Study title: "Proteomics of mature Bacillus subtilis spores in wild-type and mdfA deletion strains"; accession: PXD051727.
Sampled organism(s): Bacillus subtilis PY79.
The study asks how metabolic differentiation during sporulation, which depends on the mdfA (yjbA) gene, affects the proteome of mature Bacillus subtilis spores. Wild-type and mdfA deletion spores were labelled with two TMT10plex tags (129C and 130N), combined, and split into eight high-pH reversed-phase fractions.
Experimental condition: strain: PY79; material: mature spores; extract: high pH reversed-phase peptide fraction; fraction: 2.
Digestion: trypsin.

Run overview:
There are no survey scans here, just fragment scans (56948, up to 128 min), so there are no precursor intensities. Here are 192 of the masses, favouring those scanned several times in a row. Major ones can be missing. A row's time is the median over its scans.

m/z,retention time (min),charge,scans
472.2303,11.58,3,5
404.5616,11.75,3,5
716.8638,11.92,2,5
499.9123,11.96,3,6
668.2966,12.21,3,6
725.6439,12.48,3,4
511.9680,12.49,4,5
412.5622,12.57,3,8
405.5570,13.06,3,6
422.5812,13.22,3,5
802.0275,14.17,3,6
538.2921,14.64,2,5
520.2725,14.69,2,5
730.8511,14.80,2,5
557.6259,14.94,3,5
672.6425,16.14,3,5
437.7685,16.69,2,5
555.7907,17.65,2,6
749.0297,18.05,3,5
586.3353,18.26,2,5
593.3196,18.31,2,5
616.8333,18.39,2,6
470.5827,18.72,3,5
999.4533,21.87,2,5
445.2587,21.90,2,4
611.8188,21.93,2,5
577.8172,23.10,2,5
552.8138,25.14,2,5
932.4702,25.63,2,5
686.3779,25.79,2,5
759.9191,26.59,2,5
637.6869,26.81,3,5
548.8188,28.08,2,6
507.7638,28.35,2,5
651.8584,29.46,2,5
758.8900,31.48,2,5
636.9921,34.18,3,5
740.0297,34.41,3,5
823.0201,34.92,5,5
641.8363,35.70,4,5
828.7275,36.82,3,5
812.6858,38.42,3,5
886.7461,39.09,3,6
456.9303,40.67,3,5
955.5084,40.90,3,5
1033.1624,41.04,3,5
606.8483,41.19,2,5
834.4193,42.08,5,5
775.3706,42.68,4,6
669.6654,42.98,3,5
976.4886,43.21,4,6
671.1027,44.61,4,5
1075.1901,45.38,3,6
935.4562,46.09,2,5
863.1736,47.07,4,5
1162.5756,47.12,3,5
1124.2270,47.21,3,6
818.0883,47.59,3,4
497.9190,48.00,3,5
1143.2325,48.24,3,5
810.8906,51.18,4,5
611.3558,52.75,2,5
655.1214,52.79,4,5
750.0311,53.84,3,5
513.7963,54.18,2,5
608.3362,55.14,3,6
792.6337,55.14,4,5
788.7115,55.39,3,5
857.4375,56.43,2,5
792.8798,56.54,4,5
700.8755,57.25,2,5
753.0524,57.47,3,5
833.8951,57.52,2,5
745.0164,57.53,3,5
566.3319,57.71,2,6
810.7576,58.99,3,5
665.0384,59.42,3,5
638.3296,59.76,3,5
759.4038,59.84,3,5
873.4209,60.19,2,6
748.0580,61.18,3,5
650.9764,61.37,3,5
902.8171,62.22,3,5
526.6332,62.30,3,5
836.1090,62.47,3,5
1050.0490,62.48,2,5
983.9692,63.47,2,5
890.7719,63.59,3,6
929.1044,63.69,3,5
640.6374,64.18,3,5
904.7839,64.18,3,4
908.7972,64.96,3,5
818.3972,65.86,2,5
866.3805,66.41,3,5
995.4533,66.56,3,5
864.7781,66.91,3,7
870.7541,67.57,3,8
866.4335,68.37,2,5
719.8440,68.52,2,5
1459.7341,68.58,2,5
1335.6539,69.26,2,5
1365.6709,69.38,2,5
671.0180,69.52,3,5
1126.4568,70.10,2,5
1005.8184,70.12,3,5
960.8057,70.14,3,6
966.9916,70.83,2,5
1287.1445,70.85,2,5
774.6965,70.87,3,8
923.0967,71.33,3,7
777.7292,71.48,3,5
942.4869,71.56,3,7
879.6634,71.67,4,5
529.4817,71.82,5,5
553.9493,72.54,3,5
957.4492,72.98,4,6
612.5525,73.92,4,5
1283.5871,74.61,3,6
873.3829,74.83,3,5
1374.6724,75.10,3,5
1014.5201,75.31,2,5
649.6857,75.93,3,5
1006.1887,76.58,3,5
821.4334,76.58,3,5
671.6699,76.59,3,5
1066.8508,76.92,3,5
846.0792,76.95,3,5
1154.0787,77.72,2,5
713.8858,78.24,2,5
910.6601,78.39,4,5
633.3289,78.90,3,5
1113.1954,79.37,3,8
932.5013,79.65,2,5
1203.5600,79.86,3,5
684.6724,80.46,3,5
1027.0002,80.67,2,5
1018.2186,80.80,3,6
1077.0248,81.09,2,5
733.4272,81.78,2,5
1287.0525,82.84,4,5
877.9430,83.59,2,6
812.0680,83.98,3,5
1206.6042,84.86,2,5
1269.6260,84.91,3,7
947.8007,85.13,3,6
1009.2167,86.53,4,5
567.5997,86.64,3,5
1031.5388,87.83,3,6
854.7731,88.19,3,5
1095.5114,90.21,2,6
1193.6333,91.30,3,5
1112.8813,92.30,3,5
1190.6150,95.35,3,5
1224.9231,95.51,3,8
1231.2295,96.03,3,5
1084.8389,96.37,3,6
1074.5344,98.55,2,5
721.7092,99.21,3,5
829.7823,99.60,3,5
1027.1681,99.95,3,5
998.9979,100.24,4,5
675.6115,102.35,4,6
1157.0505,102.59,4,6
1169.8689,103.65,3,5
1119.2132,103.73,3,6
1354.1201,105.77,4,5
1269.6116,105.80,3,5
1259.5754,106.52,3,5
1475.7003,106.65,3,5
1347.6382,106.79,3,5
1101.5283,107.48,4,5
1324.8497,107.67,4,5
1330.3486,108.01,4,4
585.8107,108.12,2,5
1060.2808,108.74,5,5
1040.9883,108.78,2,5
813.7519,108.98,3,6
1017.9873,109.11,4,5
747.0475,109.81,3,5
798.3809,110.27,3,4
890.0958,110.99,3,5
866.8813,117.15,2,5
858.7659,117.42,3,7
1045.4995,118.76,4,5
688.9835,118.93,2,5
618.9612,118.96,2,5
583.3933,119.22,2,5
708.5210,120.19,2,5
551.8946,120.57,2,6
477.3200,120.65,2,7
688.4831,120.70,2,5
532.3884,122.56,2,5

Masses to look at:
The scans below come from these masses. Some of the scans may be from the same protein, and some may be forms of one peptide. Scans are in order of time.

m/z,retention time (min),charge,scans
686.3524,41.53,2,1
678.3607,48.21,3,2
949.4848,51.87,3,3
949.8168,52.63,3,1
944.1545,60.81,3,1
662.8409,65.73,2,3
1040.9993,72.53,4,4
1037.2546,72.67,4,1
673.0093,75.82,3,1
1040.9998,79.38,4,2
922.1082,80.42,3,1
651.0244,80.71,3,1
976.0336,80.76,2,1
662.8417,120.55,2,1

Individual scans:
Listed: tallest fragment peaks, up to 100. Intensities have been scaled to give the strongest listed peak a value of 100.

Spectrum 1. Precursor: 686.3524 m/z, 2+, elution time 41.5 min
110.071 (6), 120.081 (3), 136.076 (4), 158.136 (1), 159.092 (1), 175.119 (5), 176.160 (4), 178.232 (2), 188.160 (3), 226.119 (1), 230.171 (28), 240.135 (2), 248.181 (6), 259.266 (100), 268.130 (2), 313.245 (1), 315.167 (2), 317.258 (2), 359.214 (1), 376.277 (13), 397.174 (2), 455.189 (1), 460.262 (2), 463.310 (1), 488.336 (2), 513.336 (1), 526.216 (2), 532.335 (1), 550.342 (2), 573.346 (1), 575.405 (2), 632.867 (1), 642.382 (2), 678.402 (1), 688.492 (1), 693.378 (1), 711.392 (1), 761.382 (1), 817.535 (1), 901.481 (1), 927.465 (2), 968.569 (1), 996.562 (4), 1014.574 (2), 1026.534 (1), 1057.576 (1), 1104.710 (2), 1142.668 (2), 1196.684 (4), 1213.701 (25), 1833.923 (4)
Best hit: not identified

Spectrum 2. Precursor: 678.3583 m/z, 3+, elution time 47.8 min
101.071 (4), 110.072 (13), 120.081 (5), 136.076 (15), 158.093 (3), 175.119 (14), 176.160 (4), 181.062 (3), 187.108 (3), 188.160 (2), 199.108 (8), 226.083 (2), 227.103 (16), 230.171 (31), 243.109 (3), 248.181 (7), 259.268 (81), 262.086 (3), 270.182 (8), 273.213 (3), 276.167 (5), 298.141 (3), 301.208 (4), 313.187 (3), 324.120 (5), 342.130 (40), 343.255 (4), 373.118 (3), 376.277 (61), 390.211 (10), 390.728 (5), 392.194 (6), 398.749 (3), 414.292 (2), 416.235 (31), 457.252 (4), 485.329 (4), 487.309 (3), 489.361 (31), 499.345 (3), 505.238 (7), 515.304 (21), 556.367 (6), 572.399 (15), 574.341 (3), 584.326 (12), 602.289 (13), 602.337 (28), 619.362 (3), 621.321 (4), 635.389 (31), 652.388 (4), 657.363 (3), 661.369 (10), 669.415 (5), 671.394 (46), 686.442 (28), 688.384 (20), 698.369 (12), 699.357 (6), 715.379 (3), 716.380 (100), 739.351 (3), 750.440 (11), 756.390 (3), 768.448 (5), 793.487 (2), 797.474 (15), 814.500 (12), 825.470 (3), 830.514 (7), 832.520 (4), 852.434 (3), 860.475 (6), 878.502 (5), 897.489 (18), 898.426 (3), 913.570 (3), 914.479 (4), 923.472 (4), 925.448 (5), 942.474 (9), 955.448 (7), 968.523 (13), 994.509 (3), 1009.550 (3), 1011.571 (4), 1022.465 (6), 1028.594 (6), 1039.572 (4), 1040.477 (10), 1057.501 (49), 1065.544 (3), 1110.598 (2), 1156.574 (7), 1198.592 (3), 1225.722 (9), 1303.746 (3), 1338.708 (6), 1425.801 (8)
Best hit: (tmt)-LAAADPEAAAAIHPN(deam)NTR
Estimated probability: 98%
Peaks accounted for:
671.394,b(5)
342.130,internal-DPE
230.171,intact tag
897.489,b(7)
175.119,y(1)
602.289,y(5)
110.072,imm H
968.523,b(8)
750.440,b(6)-H2O
390.211,y(3)
505.238,y(4)
556.367,b(4)
324.120,internal-DPE-H2O
768.448,b(6)
276.167,y(2)
485.329,b(3)
1011.571,a(9)
1039.572,b(9)
343.255,b(1)
923.472,y(8)
298.141,internal-PEA
739.351,y(6)
852.434,y(7)
1065.544,y(10)
994.509,y(9)
158.093,y(1)-NH3
414.292,b(2)
1110.598,b(10)

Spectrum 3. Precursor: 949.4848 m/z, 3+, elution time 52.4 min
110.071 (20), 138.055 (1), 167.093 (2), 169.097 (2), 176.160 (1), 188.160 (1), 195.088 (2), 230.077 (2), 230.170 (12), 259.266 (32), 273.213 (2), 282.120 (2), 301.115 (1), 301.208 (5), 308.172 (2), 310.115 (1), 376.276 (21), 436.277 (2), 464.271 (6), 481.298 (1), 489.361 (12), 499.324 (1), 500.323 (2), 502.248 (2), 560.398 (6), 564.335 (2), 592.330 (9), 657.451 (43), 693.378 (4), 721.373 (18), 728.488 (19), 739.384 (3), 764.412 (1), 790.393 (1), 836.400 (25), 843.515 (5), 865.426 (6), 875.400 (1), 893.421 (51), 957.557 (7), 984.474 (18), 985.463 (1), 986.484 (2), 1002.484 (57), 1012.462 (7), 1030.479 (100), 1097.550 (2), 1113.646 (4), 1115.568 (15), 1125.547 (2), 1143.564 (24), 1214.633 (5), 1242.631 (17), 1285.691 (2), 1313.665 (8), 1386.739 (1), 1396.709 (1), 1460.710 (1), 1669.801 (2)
Best hit: (tmt)-AYQEN(deam)GHIVAM(ox)TGDGVNDAPAIK(tmt)
Estimated probability: 99%
Peaks accounted for:
1030.479,b(7)
1002.484,a(7)
893.421,b(6)
657.451,y(4)
836.400,b(5)
1143.564,b(8)
376.276,y(1)
110.071,imm H
728.488,y(5)
721.373,b(4)
1242.631,b(9)
1115.568,a(8)
230.170,intact tag
489.361,y(2)
592.330,b(3)
1313.665,b(10)
957.557,y(7)
1012.462,b(7)-H2O
464.271,b(2)
865.426,a(6)
560.398,y(3)
1214.633,a(9)
843.515,y(6)
301.208,b(1)
693.378,a(4)
1113.646,y(9)
1285.691,y(11)
1125.547,b(8)-H2O
273.213,a(1)
195.088,internal-GH
564.335,a(3)
167.093,internal-GH-CO
169.097,internal-AP
1669.801,b(14)-CH4SO
436.277,a(2)
230.077,internal-ND
308.172,internal-GHI
1396.709,b(11)-CH4SO
1460.710,b(11)
310.115,internal-N(deam)GH
301.115,internal-NDA
1386.739,y(12)

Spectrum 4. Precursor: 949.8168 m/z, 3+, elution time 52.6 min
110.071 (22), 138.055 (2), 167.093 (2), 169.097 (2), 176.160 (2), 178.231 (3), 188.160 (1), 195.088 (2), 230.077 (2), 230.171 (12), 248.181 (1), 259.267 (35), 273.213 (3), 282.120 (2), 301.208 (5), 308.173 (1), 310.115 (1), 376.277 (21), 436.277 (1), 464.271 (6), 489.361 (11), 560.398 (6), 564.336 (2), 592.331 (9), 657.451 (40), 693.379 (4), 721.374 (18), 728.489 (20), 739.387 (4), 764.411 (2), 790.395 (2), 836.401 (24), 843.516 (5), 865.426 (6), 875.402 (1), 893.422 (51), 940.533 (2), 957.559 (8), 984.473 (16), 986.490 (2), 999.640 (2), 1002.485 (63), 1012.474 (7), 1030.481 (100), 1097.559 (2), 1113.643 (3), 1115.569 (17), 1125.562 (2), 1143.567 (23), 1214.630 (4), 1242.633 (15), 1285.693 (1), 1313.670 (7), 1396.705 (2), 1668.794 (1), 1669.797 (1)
Best hit: (tmt)-AYQEN(deam)GHIVAM(ox)TGDGVNDAPAIK(tmt) as its M+1 isotope
Estimated probability: 90%
Peaks accounted for:
1030.481,b(7)
1002.485,a(7)
893.422,b(6)
657.451,y(4)
836.401,b(5)
1143.567,b(8)
110.071,imm H
376.277,y(1)
728.489,y(5)
721.374,b(4)
1115.569,a(8)
1242.633,b(9)
230.171,intact tag
489.361,y(2)
592.331,b(3)
957.559,y(7)
1012.474,b(7)-H2O
1313.670,b(10)
865.426,a(6)
464.271,b(2)
560.398,y(3)
843.516,y(6)
301.208,b(1)
693.379,a(4)
273.213,a(1)
1113.643,y(9)
1125.562,b(8)-H2O
167.093,internal-GH-CO
195.088,internal-GH
940.533,y(7)-NH3
169.097,internal-AP
564.336,a(3)
1396.705,b(11)-CH4SO
230.077,internal-ND
308.173,internal-GHI
436.277,a(2)
1669.797,b(14)-CH4SO
310.115,internal-N(deam)GH
1285.693,y(11)

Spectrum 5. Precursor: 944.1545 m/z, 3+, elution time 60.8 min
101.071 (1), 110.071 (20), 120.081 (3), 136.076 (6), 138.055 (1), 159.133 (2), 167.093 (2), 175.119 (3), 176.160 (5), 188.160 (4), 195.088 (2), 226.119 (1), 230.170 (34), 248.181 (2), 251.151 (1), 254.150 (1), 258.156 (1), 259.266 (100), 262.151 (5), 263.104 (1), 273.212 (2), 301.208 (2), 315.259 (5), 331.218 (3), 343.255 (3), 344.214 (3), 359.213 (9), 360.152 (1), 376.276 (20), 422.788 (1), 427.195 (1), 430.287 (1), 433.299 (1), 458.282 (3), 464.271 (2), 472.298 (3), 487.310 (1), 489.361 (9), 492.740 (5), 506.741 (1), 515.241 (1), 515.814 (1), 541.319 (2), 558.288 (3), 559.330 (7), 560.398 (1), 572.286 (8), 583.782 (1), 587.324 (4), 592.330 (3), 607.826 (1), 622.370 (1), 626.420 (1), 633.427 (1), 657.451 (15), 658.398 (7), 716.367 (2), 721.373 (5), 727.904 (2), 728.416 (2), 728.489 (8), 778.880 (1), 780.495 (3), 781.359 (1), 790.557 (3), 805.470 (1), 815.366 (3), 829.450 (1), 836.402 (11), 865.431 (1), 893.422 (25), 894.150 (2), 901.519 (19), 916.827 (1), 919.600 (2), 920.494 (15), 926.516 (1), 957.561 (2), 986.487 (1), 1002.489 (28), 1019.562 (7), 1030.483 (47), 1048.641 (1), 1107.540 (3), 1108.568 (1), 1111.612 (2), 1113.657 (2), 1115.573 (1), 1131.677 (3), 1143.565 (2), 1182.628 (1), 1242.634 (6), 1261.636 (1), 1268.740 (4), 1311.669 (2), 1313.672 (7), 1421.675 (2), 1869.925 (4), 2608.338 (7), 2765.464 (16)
Relative to scan 3, this peptide measures about 15.99 Da lighter. Recurring here: that scan's b(10), y(1), y(2), y(3), y(4), y(5), y(7) and y(9).
Best hit: (tmt)-AYQEN(deam)GHIVAMTGDGVNDAPAIK(tmt)
Estimated probability: 99%
Peaks accounted for:
1030.483,b(7)
230.170,intact tag
1002.489,a(7)
893.422,b(6)
376.276,y(1)
110.071,imm H
657.451,y(4)
836.402,b(5)
489.361,y(2)
728.489,y(5)
572.286,b(8) 2+
1313.672,b(10)
1242.634,b(9)
136.076,imm Y
721.373,b(4)
592.330,b(3)
957.561,y(7)
1143.565,b(8)
273.212,a(1)
464.271,b(2)
1113.657,y(9)
301.208,b(1)
506.741,b(7)-H2O 2+
560.398,y(3)
865.431,a(6)
1115.573,a(8)
101.071,imm Q

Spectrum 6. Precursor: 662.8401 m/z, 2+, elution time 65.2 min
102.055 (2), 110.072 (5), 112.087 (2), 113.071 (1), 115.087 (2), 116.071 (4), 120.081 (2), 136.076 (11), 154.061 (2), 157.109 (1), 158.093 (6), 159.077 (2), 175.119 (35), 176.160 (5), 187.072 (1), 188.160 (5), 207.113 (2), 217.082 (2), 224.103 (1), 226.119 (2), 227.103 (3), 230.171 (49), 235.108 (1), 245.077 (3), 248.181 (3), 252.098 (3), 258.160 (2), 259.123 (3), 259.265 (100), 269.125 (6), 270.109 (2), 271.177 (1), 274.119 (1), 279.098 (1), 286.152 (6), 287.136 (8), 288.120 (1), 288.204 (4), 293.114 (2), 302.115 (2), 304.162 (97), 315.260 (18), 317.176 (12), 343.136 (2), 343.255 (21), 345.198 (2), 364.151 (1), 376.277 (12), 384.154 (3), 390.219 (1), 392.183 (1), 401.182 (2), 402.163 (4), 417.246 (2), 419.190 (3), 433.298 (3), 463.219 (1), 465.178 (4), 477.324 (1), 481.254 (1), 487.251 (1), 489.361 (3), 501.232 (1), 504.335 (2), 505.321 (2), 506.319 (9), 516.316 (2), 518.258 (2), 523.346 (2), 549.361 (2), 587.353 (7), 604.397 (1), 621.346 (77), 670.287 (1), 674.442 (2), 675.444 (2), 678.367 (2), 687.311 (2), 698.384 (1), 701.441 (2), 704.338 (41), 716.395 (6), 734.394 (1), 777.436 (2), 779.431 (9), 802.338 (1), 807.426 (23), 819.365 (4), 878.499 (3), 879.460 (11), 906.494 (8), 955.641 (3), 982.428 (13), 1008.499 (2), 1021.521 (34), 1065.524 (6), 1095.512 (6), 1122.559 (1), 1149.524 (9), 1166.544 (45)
Best hit: (tmt)-IYDWVDER
Estimated probability: 99%
Peaks accounted for:
304.162,y(2)
621.346,b(3)
230.171,intact tag
704.338,y(5)
175.119,y(1)
1021.521,b(6)
807.426,b(4)
343.255,b(1)
315.260,a(1)
982.428,y(7)
136.076,imm Y
779.431,a(4)
506.319,b(2)
906.494,b(5)
287.136,y(2)-NH3
158.093,y(1)-NH3
286.152,y(2)-H2O
819.365,y(6)
402.163,y(3)-NH3
465.178,internal-YDW
419.190,y(3)
245.077,internal-DE
878.499,a(5)
102.055,imm E
302.115,internal-DW
217.082,internal-DE-CO
401.182,y(3)-H2O
687.311,y(5)-NH3
112.087,imm R-NH3
518.258,y(4)
274.119,internal-DW-CO
279.098,internal-YD
501.232,y(4)-NH3
157.109,y(1)-H2O
802.338,y(6)-NH3

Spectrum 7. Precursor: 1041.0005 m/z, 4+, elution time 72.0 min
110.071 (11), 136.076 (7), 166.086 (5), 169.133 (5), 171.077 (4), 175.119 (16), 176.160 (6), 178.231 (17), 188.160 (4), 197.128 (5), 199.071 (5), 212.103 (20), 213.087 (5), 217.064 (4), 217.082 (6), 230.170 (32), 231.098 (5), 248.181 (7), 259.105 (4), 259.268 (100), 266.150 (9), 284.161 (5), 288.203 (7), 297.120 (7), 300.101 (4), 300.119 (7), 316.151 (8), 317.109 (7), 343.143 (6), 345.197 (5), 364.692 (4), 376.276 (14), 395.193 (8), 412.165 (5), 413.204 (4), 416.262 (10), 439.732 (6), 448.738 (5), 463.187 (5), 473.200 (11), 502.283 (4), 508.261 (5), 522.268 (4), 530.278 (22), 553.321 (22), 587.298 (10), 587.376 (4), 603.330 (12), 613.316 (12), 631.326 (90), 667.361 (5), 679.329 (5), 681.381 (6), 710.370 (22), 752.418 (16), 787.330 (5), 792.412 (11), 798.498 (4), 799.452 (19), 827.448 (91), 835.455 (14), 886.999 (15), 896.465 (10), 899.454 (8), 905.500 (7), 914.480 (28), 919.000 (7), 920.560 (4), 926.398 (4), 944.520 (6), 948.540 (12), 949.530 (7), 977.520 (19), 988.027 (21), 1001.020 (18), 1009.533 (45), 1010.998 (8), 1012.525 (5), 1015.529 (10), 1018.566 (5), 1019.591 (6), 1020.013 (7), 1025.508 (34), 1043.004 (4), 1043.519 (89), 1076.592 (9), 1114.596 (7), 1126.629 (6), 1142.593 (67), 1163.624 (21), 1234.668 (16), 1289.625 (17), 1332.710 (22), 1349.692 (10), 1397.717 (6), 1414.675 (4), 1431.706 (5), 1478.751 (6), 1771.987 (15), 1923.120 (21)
Best hit: (tmt)-DGQTPVSEVM(ox)STELVSGNPNMSLEDASQLM(ox)AQHQIR
Estimated probability: 85%
Also possible: anything else (15%)
Peaks accounted for:
827.448,b(6)
631.326,b(4)
1043.519,b(8)
1142.593,b(9)
1025.508,b(8)-H2O
230.170,intact tag
914.480,b(7)
710.370,b(5)-H2O
530.278,b(3)
553.321,y(4)
1163.624,y(10)-CH4SO
212.103,internal-NP
799.452,a(6)
1289.625,b(10)
1234.668,y(11)-CH4SO
175.119,y(1)
752.418,y(6)
835.455,y(7)-CH4SO
603.330,a(4)
613.316,b(4)-H2O
948.540,y(8)-CH4SO
110.071,imm H
1349.692,y(12)-CH4SO
896.465,b(7)-H2O
416.262,y(3)
1015.529,a(8)
1076.592,y(9)-CH4SO
266.150,internal-PVS-H2O
899.454,y(7)
1010.998,y(18)-CH4SO 2+
316.151,internal-VSE
1114.596,a(9)
288.203,y(2)
681.381,y(5)
343.143,internal-PNM
217.082,internal-SE
284.161,internal-PVS
345.197,b(1)
231.098,internal-TE
199.071,internal-SE-H2O
169.133,internal-PV-CO
197.128,internal-PV
463.187,internal-SEVM(ox)
213.087,internal-TE-H2O
502.283,a(3)
1043.004,y(18) 2+
259.105,internal-SGN
413.204,internal-PVSE

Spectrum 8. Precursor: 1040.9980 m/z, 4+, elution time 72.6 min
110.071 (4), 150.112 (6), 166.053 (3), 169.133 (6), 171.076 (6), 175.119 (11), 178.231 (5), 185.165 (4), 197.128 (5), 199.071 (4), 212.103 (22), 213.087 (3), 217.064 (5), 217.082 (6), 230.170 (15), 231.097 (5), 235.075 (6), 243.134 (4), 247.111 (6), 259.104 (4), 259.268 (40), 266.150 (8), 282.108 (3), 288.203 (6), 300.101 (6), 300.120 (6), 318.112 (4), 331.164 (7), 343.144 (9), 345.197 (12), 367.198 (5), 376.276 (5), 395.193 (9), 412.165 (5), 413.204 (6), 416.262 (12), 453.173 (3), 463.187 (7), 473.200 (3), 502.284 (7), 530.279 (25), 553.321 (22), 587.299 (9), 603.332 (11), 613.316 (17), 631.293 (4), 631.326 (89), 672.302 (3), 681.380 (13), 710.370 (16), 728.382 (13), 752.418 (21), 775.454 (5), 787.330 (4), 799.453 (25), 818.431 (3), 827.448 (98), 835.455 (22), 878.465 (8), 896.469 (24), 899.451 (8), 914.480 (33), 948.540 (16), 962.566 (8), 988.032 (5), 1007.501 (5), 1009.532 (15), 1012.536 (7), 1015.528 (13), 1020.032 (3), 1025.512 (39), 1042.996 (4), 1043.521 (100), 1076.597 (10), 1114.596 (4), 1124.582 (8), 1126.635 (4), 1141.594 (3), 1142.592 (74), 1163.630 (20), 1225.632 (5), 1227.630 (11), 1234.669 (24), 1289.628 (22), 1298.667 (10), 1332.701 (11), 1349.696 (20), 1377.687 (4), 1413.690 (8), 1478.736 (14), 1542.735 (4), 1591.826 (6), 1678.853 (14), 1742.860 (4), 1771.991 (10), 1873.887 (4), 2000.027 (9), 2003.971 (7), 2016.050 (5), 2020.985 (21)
Same precursor as scan 7. Shared peaks include that scan's y(1), y(2), y(3), y(4), y(5), y(6), y(7) and y(18) 2+.
Best hit: (tmt)-DGQTPVSEVM(ox)STELVSGNPNMSLEDASQLM(ox)AQHQIR
Estimated probability: 98%
Peaks accounted for:
1043.521,b(8)
827.448,b(6)
631.326,b(4)
1142.592,b(9)
1025.512,b(8)-H2O
914.480,b(7)
530.279,b(3)
799.453,a(6)
1234.669,y(11)-CH4SO
896.469,b(7)-H2O
553.321,y(4)
1289.628,b(10)
835.455,y(7)-CH4SO
212.103,internal-NP
2020.985,y(18)-CH4SO
752.418,y(6)
1349.696,y(12)-CH4SO
1163.630,y(10)-CH4SO
613.316,b(4)-H2O
710.370,b(5)-H2O
948.540,y(8)-CH4SO
230.170,intact tag
1678.853,y(15)-CH4SO
1478.736,y(13)-CH4SO
681.380,y(5)
728.382,b(5)
1015.528,a(8)
345.197,b(1)
416.262,y(3)
603.332,a(4)
175.119,y(1)
1227.630,y(10)
1298.667,y(11)
1076.597,y(9)-CH4SO
343.144,internal-PNM
1413.690,y(12)
899.451,y(7)
1124.582,b(9)-H2O
1012.536,y(8)
463.187,internal-SEVM(ox)
502.284,a(3)
413.204,internal-PVSE
247.111,internal-VM(ox)
288.203,y(2)
217.082,internal-SE
1591.826,y(14)-CH4SO
235.075,internal-M(ox)S
169.133,internal-PV-CO
217.064,internal-M(ox)S-H2O
197.128,internal-PV
1225.632,b(10)-CH4SO
231.097,internal-TE
199.071,internal-SE-H2O
1873.887,y(16)
1114.596,a(9)
110.071,imm H
1542.735,y(13)
259.104,internal-SGN
1742.860,y(15)
1042.996,y(18) 2+
243.134,internal-EL
213.087,internal-TE-H2O
672.302,internal-PNMSLE

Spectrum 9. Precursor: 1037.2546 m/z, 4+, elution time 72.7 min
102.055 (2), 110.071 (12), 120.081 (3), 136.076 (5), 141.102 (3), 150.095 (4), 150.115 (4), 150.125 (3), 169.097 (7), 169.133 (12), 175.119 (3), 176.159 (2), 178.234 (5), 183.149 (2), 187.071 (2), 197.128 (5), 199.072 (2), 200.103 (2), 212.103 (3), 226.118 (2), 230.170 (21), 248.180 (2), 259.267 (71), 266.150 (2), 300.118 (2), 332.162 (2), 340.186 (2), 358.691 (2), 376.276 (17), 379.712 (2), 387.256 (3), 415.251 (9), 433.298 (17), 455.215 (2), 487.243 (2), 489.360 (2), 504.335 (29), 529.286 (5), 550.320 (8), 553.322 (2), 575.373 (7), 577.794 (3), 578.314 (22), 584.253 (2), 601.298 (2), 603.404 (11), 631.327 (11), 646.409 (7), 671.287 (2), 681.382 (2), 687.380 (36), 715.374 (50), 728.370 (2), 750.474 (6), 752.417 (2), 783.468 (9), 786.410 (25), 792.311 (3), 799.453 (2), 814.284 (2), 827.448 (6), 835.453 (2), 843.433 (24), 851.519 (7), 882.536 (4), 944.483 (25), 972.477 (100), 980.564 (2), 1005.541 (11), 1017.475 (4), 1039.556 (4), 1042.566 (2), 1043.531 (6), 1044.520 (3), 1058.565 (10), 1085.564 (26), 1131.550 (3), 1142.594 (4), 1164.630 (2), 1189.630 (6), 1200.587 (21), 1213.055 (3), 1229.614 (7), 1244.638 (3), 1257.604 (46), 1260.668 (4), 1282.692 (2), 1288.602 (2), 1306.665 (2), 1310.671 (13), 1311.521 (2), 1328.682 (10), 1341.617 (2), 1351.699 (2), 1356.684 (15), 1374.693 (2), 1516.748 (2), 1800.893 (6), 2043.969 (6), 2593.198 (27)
Best hit: (tmt)-DGQTPVSEVM(ox)STELVSGNPNMSLEDASQLMAQHQIR as its M+1 isotope
Estimated probability: 35%
Also possible: (tmt)-DGQTPVSEVMSTELVSGNPNM(ox)SLEDASQLMAQHQIR as its M+1 isotope (30%); (tmt)-DGQTPVSEVMSTELVSGNPNMSLEDASQLM(ox)AQHQIR as its M+1 isotope (20%); anything else (15%)
The peaks do not settle the modification site.
Fragments explained for the leading candidate:
230.170,intact tag
110.071,imm H
631.327,b(4)
1800.893,b(15)-H2O
1043.531,b(8)
827.448,b(6)
1142.594,b(9)
175.119,y(1)
553.322,y(4)
102.055,imm E
799.453,a(6)
752.417,y(6)
681.382,y(5)

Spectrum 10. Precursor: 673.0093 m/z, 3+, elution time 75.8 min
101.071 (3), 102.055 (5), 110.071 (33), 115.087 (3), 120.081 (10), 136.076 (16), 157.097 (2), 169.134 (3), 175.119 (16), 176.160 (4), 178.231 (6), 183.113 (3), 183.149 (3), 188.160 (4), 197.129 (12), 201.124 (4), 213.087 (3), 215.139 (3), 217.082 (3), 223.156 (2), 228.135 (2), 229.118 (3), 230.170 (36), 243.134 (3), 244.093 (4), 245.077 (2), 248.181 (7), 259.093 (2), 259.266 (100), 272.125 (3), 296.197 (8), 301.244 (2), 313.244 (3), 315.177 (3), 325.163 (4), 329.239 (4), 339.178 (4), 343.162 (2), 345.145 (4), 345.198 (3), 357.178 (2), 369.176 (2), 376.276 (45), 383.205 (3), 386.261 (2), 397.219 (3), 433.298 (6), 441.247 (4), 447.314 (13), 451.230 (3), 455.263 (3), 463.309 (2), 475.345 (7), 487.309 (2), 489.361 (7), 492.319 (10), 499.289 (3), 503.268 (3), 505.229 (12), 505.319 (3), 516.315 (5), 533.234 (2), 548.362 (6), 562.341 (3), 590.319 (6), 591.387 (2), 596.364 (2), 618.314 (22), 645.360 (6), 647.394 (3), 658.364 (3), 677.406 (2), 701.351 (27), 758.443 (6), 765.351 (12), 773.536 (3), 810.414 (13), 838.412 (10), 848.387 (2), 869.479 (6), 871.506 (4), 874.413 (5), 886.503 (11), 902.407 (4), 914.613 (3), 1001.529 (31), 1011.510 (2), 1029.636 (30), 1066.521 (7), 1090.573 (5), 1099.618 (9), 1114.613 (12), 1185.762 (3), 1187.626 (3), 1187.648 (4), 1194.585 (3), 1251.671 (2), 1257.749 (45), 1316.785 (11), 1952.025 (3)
Best hit: (tmt)-DC(cam)LM(ox)HIDQLEELVR as its M+1 isotope
Estimated probability: 99%
Peaks accounted for:
230.170,intact tag
110.071,imm H
1001.529,y(8)
701.351,b(4)-CH4SO
618.314,b(3)
175.119,y(1)
765.351,b(4)
505.229,b(2)
1114.613,y(9)
886.503,y(7)
838.412,b(5)-CH4SO
1066.521,b(7)-CH4SO
590.319,a(3)
869.479,y(7)-NH3
645.360,y(5)
758.443,y(6)
516.315,y(4)
102.055,imm E
874.413,a(5)
902.407,b(5)
345.198,b(1)
101.071,imm Q
499.289,y(4)-NH3
1194.585,b(8)-CH4SO
1251.671,y(10)
357.178,internal-IDQ

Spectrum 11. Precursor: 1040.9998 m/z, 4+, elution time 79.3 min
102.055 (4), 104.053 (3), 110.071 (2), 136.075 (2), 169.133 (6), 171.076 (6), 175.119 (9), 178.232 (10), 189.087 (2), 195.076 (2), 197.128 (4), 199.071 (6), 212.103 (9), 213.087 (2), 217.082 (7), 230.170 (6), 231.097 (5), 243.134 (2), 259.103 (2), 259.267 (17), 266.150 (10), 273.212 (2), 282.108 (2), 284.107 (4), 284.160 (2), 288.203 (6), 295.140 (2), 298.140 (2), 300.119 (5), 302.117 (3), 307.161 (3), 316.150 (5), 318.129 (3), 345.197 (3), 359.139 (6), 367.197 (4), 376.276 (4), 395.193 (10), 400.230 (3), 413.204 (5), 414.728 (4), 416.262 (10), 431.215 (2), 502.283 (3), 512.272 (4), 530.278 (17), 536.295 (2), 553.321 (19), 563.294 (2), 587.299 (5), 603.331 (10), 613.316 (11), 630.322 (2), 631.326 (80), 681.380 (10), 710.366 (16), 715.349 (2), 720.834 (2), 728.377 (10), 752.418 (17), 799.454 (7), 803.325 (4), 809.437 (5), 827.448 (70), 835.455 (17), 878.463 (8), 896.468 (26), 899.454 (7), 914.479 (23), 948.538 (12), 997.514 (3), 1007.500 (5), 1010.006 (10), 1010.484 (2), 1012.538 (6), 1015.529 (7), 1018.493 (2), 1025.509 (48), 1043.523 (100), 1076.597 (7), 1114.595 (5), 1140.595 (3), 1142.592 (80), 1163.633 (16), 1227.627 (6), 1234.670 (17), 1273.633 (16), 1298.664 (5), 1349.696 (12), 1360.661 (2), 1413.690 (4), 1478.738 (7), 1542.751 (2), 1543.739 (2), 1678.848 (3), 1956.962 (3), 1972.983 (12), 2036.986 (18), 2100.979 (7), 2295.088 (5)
The same precursor as scan 7, but 7 min later. A modification may sit on another residue here, which would move the fragments between the two sites. Recurring here: that scan's b(9), y(1), y(2), y(3), y(4), y(5), y(6) and y(7).
Best hit: (tmt)-DGQTPVSEVMSTELVSGNPNM(ox)SLEDASQLM(ox)AQHQIR
Estimated probability: 99%
Peaks accounted for:
1043.523,b(8)
1142.592,b(9)
631.326,b(4)
827.448,b(6)
1025.509,b(8)-H2O
896.468,b(7)-H2O
914.479,b(7)
553.321,y(4)
2036.986,y(18)-CH4SO
1234.670,y(11)-CH4SO
835.455,y(7)-CH4SO
752.418,y(6)
530.278,b(3)
1273.633,b(10)
710.366,b(5)-H2O
1163.633,y(10)-CH4SO
1349.696,y(12)-CH4SO
948.538,y(8)-CH4SO
613.316,b(4)-H2O
728.377,b(5)
266.150,internal-PVS-H2O
416.262,y(3)
603.331,a(4)
681.380,y(5)
212.103,internal-NP
175.119,y(1)
1076.597,y(9)-CH4SO
217.082,internal-SE
2100.979,y(18)
799.454,a(6)
1015.529,a(8)
899.454,y(7)
1478.738,y(13)-CH4SO
288.203,y(2)
1227.627,y(10)
199.071,internal-SE-H2O
230.170,intact tag
1012.538,y(8)
359.139,internal-PNM(ox)
169.133,internal-PV-CO
171.076,internal-ST-H2O
300.119,internal-STE-H2O
1298.664,y(11)
413.204,internal-PVSE
809.437,b(6)-H2O
1114.595,a(9)
231.097,internal-TE
2295.088,y(21)-CH4SO
316.150,internal-VSE
1413.690,y(12)
512.272,b(3)-H2O
102.055,imm E
197.128,internal-PV
104.053,imm M
1140.595,y(9)
1678.848,y(15)-CH4SO
502.283,a(3)
318.129,internal-STE
345.197,b(1)
1360.661,b(11)
110.071,imm H
243.134,internal-EL
259.103,internal-SGN
284.160,internal-PVS
431.215,internal-STEL
213.087,internal-TE-H2O
536.295,y(4)-NH3
189.087,internal-ST
298.140,internal-VSE-H2O

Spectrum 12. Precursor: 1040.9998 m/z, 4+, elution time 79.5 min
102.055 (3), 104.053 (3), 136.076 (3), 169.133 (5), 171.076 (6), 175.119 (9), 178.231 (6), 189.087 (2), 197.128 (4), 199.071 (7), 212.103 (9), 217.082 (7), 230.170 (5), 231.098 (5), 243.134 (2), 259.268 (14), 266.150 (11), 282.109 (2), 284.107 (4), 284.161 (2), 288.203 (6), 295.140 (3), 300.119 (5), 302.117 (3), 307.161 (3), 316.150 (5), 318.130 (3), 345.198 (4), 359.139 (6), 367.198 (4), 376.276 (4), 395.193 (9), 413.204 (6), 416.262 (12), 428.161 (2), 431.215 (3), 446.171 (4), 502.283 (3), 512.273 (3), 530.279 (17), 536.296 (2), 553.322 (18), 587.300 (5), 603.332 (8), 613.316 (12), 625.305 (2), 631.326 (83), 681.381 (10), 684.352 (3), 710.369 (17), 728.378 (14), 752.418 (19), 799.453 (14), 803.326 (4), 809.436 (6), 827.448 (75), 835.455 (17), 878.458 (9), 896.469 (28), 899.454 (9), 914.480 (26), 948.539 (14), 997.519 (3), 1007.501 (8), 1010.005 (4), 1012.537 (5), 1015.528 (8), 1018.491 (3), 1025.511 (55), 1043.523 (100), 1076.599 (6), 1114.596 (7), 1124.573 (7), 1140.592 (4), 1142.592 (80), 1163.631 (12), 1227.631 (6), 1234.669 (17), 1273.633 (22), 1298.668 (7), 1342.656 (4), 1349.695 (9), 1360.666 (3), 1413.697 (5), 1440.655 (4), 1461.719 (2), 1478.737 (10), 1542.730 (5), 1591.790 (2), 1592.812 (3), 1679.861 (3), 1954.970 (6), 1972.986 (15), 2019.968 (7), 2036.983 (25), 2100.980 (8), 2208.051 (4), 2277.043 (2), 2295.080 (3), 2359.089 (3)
Same precursor as scan 11 and at about the same time. Shared peaks include scan 11's y(6), y(7), y(8), y(9), y(10), y(11), y(12) and y(18).
Best hit: (tmt)-DGQTPVSEVMSTELVSGNPNM(ox)SLEDASQLM(ox)AQHQIR
Estimated probability: 99%
Peaks accounted for:
1043.523,b(8)
631.326,b(4)
1142.592,b(9)
827.448,b(6)
1025.511,b(8)-H2O
896.469,b(7)-H2O
914.480,b(7)
2036.983,y(18)-CH4SO
1273.633,b(10)
752.418,y(6)
553.322,y(4)
710.369,b(5)-H2O
835.455,y(7)-CH4SO
530.279,b(3)
1234.669,y(11)-CH4SO
948.539,y(8)-CH4SO
799.453,a(6)
728.378,b(5)
1163.631,y(10)-CH4SO
613.316,b(4)-H2O
416.262,y(3)
266.150,internal-PVS-H2O
1478.737,y(13)-CH4SO
681.381,y(5)
175.119,y(1)
212.103,internal-NP
1349.695,y(12)-CH4SO
899.454,y(7)
603.332,a(4)
1015.528,a(8)
2100.980,y(18)
1114.596,a(9)
199.071,internal-SE-H2O
1124.573,b(9)-H2O
217.082,internal-SE
1298.668,y(11)
288.203,y(2)
1227.631,y(10)
359.139,internal-PNM(ox)
171.076,internal-ST-H2O
1076.599,y(9)-CH4SO
809.436,b(6)-H2O
413.204,internal-PVSE
169.133,internal-PV-CO
230.170,intact tag
231.098,internal-TE
1012.537,y(8)
1542.730,y(13)
316.150,internal-VSE
1413.697,y(12)
300.119,internal-STE-H2O
345.198,b(1)
1140.592,y(9)
2208.051,y(20)-CH4SO
1342.656,b(11)-H2O
446.171,internal-PNM(ox)S
197.128,internal-PV
104.053,imm M
102.055,imm E
502.283,a(3)
2295.080,y(21)-CH4SO
431.215,internal-STEL
318.130,internal-STE
1360.666,b(11)
512.273,b(3)-H2O
2359.089,y(21)
284.161,internal-PVS
1461.719,b(12)
189.087,internal-ST
243.134,internal-EL
536.296,y(4)-NH3

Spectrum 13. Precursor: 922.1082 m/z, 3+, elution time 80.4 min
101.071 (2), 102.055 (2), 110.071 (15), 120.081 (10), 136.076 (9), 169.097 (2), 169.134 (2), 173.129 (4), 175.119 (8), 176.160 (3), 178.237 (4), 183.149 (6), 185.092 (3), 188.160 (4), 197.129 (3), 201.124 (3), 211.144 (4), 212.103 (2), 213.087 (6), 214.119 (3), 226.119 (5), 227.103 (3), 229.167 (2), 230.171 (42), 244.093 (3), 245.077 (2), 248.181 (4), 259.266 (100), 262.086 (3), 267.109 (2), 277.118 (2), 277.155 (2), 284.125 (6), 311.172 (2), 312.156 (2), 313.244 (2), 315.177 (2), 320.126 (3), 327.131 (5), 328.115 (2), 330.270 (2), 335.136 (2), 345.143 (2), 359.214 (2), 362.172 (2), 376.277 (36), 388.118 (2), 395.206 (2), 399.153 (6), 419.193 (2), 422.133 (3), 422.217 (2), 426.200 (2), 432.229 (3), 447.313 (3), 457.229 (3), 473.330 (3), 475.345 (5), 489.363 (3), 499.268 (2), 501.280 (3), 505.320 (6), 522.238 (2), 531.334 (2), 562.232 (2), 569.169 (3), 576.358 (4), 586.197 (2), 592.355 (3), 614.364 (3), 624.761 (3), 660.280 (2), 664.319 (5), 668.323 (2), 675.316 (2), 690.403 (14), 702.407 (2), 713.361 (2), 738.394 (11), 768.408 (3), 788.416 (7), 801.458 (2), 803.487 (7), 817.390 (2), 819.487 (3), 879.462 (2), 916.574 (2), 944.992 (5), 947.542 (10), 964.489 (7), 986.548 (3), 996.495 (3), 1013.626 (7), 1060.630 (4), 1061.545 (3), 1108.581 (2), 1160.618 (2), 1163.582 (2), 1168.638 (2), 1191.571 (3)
Best hit: unassigned

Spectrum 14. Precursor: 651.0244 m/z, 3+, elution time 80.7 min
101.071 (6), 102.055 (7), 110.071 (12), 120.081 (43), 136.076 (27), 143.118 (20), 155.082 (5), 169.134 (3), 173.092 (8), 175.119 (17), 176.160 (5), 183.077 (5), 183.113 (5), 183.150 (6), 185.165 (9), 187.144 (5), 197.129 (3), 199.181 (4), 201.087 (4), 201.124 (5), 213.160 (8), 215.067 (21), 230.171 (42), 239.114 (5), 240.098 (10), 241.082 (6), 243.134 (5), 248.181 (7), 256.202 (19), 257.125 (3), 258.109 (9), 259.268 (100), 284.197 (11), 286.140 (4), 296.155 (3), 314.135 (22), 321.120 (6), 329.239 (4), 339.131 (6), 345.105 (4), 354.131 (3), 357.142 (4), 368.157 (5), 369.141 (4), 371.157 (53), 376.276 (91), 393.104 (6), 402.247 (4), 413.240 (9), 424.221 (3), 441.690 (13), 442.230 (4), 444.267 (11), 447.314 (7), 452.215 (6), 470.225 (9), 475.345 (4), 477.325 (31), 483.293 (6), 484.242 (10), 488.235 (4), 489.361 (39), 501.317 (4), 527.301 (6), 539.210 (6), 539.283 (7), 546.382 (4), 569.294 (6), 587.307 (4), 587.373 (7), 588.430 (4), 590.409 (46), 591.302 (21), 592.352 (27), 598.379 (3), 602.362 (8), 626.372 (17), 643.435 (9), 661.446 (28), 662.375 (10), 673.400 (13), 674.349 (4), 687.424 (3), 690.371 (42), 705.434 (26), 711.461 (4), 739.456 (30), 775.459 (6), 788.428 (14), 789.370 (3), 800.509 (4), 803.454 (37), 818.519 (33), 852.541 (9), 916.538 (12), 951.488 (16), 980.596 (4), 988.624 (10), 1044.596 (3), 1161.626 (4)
Best hit: EASSLVLVDDNFATIK(tmt)
Estimated probability: 90%
Peaks accounted for:
376.276,y(1)
590.409,y(3)
120.081,imm F
230.171,intact tag
489.361,y(2)
661.446,y(4)
643.435,y(4)-H2O
470.225,b(5)-H2O
173.092,a(2)
102.055,a(1)
569.294,b(6)-H2O
183.077,b(2)-H2O
357.142,b(4)-H2O
587.307,b(6)
345.105,internal-DDN
201.087,b(2)
488.235,b(5)

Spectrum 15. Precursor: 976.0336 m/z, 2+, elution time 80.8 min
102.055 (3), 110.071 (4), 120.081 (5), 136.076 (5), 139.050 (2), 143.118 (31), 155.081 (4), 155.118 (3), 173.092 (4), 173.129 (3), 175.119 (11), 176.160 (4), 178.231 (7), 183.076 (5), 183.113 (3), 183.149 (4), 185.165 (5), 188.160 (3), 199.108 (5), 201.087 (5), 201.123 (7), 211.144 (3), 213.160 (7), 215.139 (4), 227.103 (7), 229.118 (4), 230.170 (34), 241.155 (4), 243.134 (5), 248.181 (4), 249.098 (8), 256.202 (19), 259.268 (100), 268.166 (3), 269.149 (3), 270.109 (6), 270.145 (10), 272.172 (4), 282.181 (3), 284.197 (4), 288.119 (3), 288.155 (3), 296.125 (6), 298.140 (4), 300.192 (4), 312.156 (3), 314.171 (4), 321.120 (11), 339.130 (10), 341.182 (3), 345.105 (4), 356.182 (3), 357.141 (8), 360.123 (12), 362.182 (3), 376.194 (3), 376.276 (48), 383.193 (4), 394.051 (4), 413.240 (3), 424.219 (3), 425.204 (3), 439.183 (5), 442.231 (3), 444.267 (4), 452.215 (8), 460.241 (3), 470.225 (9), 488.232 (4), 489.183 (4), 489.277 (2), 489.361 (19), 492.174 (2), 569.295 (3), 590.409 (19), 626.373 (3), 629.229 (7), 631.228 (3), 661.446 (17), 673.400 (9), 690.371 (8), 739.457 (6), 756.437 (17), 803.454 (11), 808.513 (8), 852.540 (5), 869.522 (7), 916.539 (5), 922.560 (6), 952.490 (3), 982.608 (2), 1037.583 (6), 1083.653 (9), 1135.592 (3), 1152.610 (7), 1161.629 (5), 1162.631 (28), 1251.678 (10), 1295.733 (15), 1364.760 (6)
The same neutral mass as scan 14, at another charge and at about the same time. Shared peaks include scan 14's b(2), b(5), y(1), y(2), y(3) and y(4).
Best hit: EASSLVLVDDNFATIK(tmt)
Estimated probability: 99%
Peaks accounted for:
376.276,y(1)
230.170,intact tag
489.361,y(2)
590.409,y(3)
661.446,y(4)
270.145,internal-SSL-H2O
1251.678,y(9)
470.225,b(5)-H2O
808.513,y(5)
357.141,b(4)-H2O
1152.610,y(8)
270.109,b(3)-H2O
922.560,y(6)
1037.583,y(7)
1364.760,y(10)
120.081,imm F
183.076,b(2)-H2O
201.087,b(2)
488.232,b(5)
300.192,internal-SLV
173.092,a(2)
345.105,internal-DDN
460.241,a(5)
569.295,b(6)-H2O
288.155,internal-SSL
102.055,a(1)
1135.592,y(8)-NH3
282.181,internal-SLV-H2O
288.119,b(3)
492.174,internal-DDNF

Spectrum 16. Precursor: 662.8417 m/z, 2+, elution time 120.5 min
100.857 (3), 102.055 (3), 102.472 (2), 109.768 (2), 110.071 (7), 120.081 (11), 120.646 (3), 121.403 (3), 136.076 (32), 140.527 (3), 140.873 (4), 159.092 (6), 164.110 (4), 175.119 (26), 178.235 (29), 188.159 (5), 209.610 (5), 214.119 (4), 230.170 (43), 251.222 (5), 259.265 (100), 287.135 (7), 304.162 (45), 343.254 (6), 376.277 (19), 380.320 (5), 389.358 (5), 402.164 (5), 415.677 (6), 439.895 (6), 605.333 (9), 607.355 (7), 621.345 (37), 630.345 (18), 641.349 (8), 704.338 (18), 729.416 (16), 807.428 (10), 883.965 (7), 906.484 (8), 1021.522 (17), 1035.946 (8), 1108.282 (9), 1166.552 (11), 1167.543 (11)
The same precursor as scan 6, but 55 min later. Recurring here: that scan's b(1), b(3), b(4), b(6), y(1), y(2) and y(5).
Best hit: (tmt)-IYDWVDER
Estimated probability: 99%
Peaks accounted for:
304.162,y(2)
230.170,intact tag
621.345,b(3)
136.076,imm Y
175.119,y(1)
704.338,y(5)
1021.522,b(6)
807.428,b(4)
287.135,y(2)-NH3
159.092,imm W
343.254,b(1)
402.164,y(3)-NH3
102.055,imm E

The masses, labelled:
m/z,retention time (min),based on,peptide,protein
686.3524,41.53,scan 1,not assigned,-
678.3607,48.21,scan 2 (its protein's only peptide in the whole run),(tmt)-LAAADPEAAAAIHPN(deam)NTR,miaA (rests on one peptide)
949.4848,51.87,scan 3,(tmt)-AYQEN(deam)GHIVAM(ox)TGDGVNDAPAIK(tmt),yloB
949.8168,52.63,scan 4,(tmt)-AYQEN(deam)GHIVAM(ox)TGDGVNDAPAIK(tmt) as its M+1 isotope,yloB
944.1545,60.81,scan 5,(tmt)-AYQEN(deam)GHIVAMTGDGVNDAPAIK(tmt),yloB
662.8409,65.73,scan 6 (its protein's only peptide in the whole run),(tmt)-IYDWVDER,qcrB (rests on one peptide)
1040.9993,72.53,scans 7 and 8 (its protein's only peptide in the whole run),(tmt)-DGQTPVSEVM(ox)STELVSGNPNMSLEDASQLM(ox)AQHQIR,yhcV (rests on one peptide)
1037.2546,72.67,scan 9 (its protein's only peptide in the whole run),(tmt)-DGQTPVSEVM(ox)STELVSGNPNMSLEDASQLMAQHQIR as its M+1 isotope (site uncertain),yhcV (rests on one peptide)
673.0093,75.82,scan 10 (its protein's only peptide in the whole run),(tmt)-DC(cam)LM(ox)HIDQLEELVR as its M+1 isotope,yloC (rests on one peptide)
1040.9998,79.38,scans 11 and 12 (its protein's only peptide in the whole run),(tmt)-DGQTPVSEVMSTELVSGNPNM(ox)SLEDASQLM(ox)AQHQIR,yhcV (rests on one peptide)
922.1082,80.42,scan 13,not assigned,-
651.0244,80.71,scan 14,EASSLVLVDDNFATIK(tmt),yloB
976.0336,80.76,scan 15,EASSLVLVDDNFATIK(tmt),yloB
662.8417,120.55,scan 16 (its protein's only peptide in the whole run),(tmt)-IYDWVDER,qcrB (rests on one peptide)

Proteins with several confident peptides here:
- Scans 3, 4, 5, 14 and 15: 2 peptides of Calcium-transporting ATPase (yloB, O34431). These scans cover residues 620-642 and 660-675 of its 890 residues.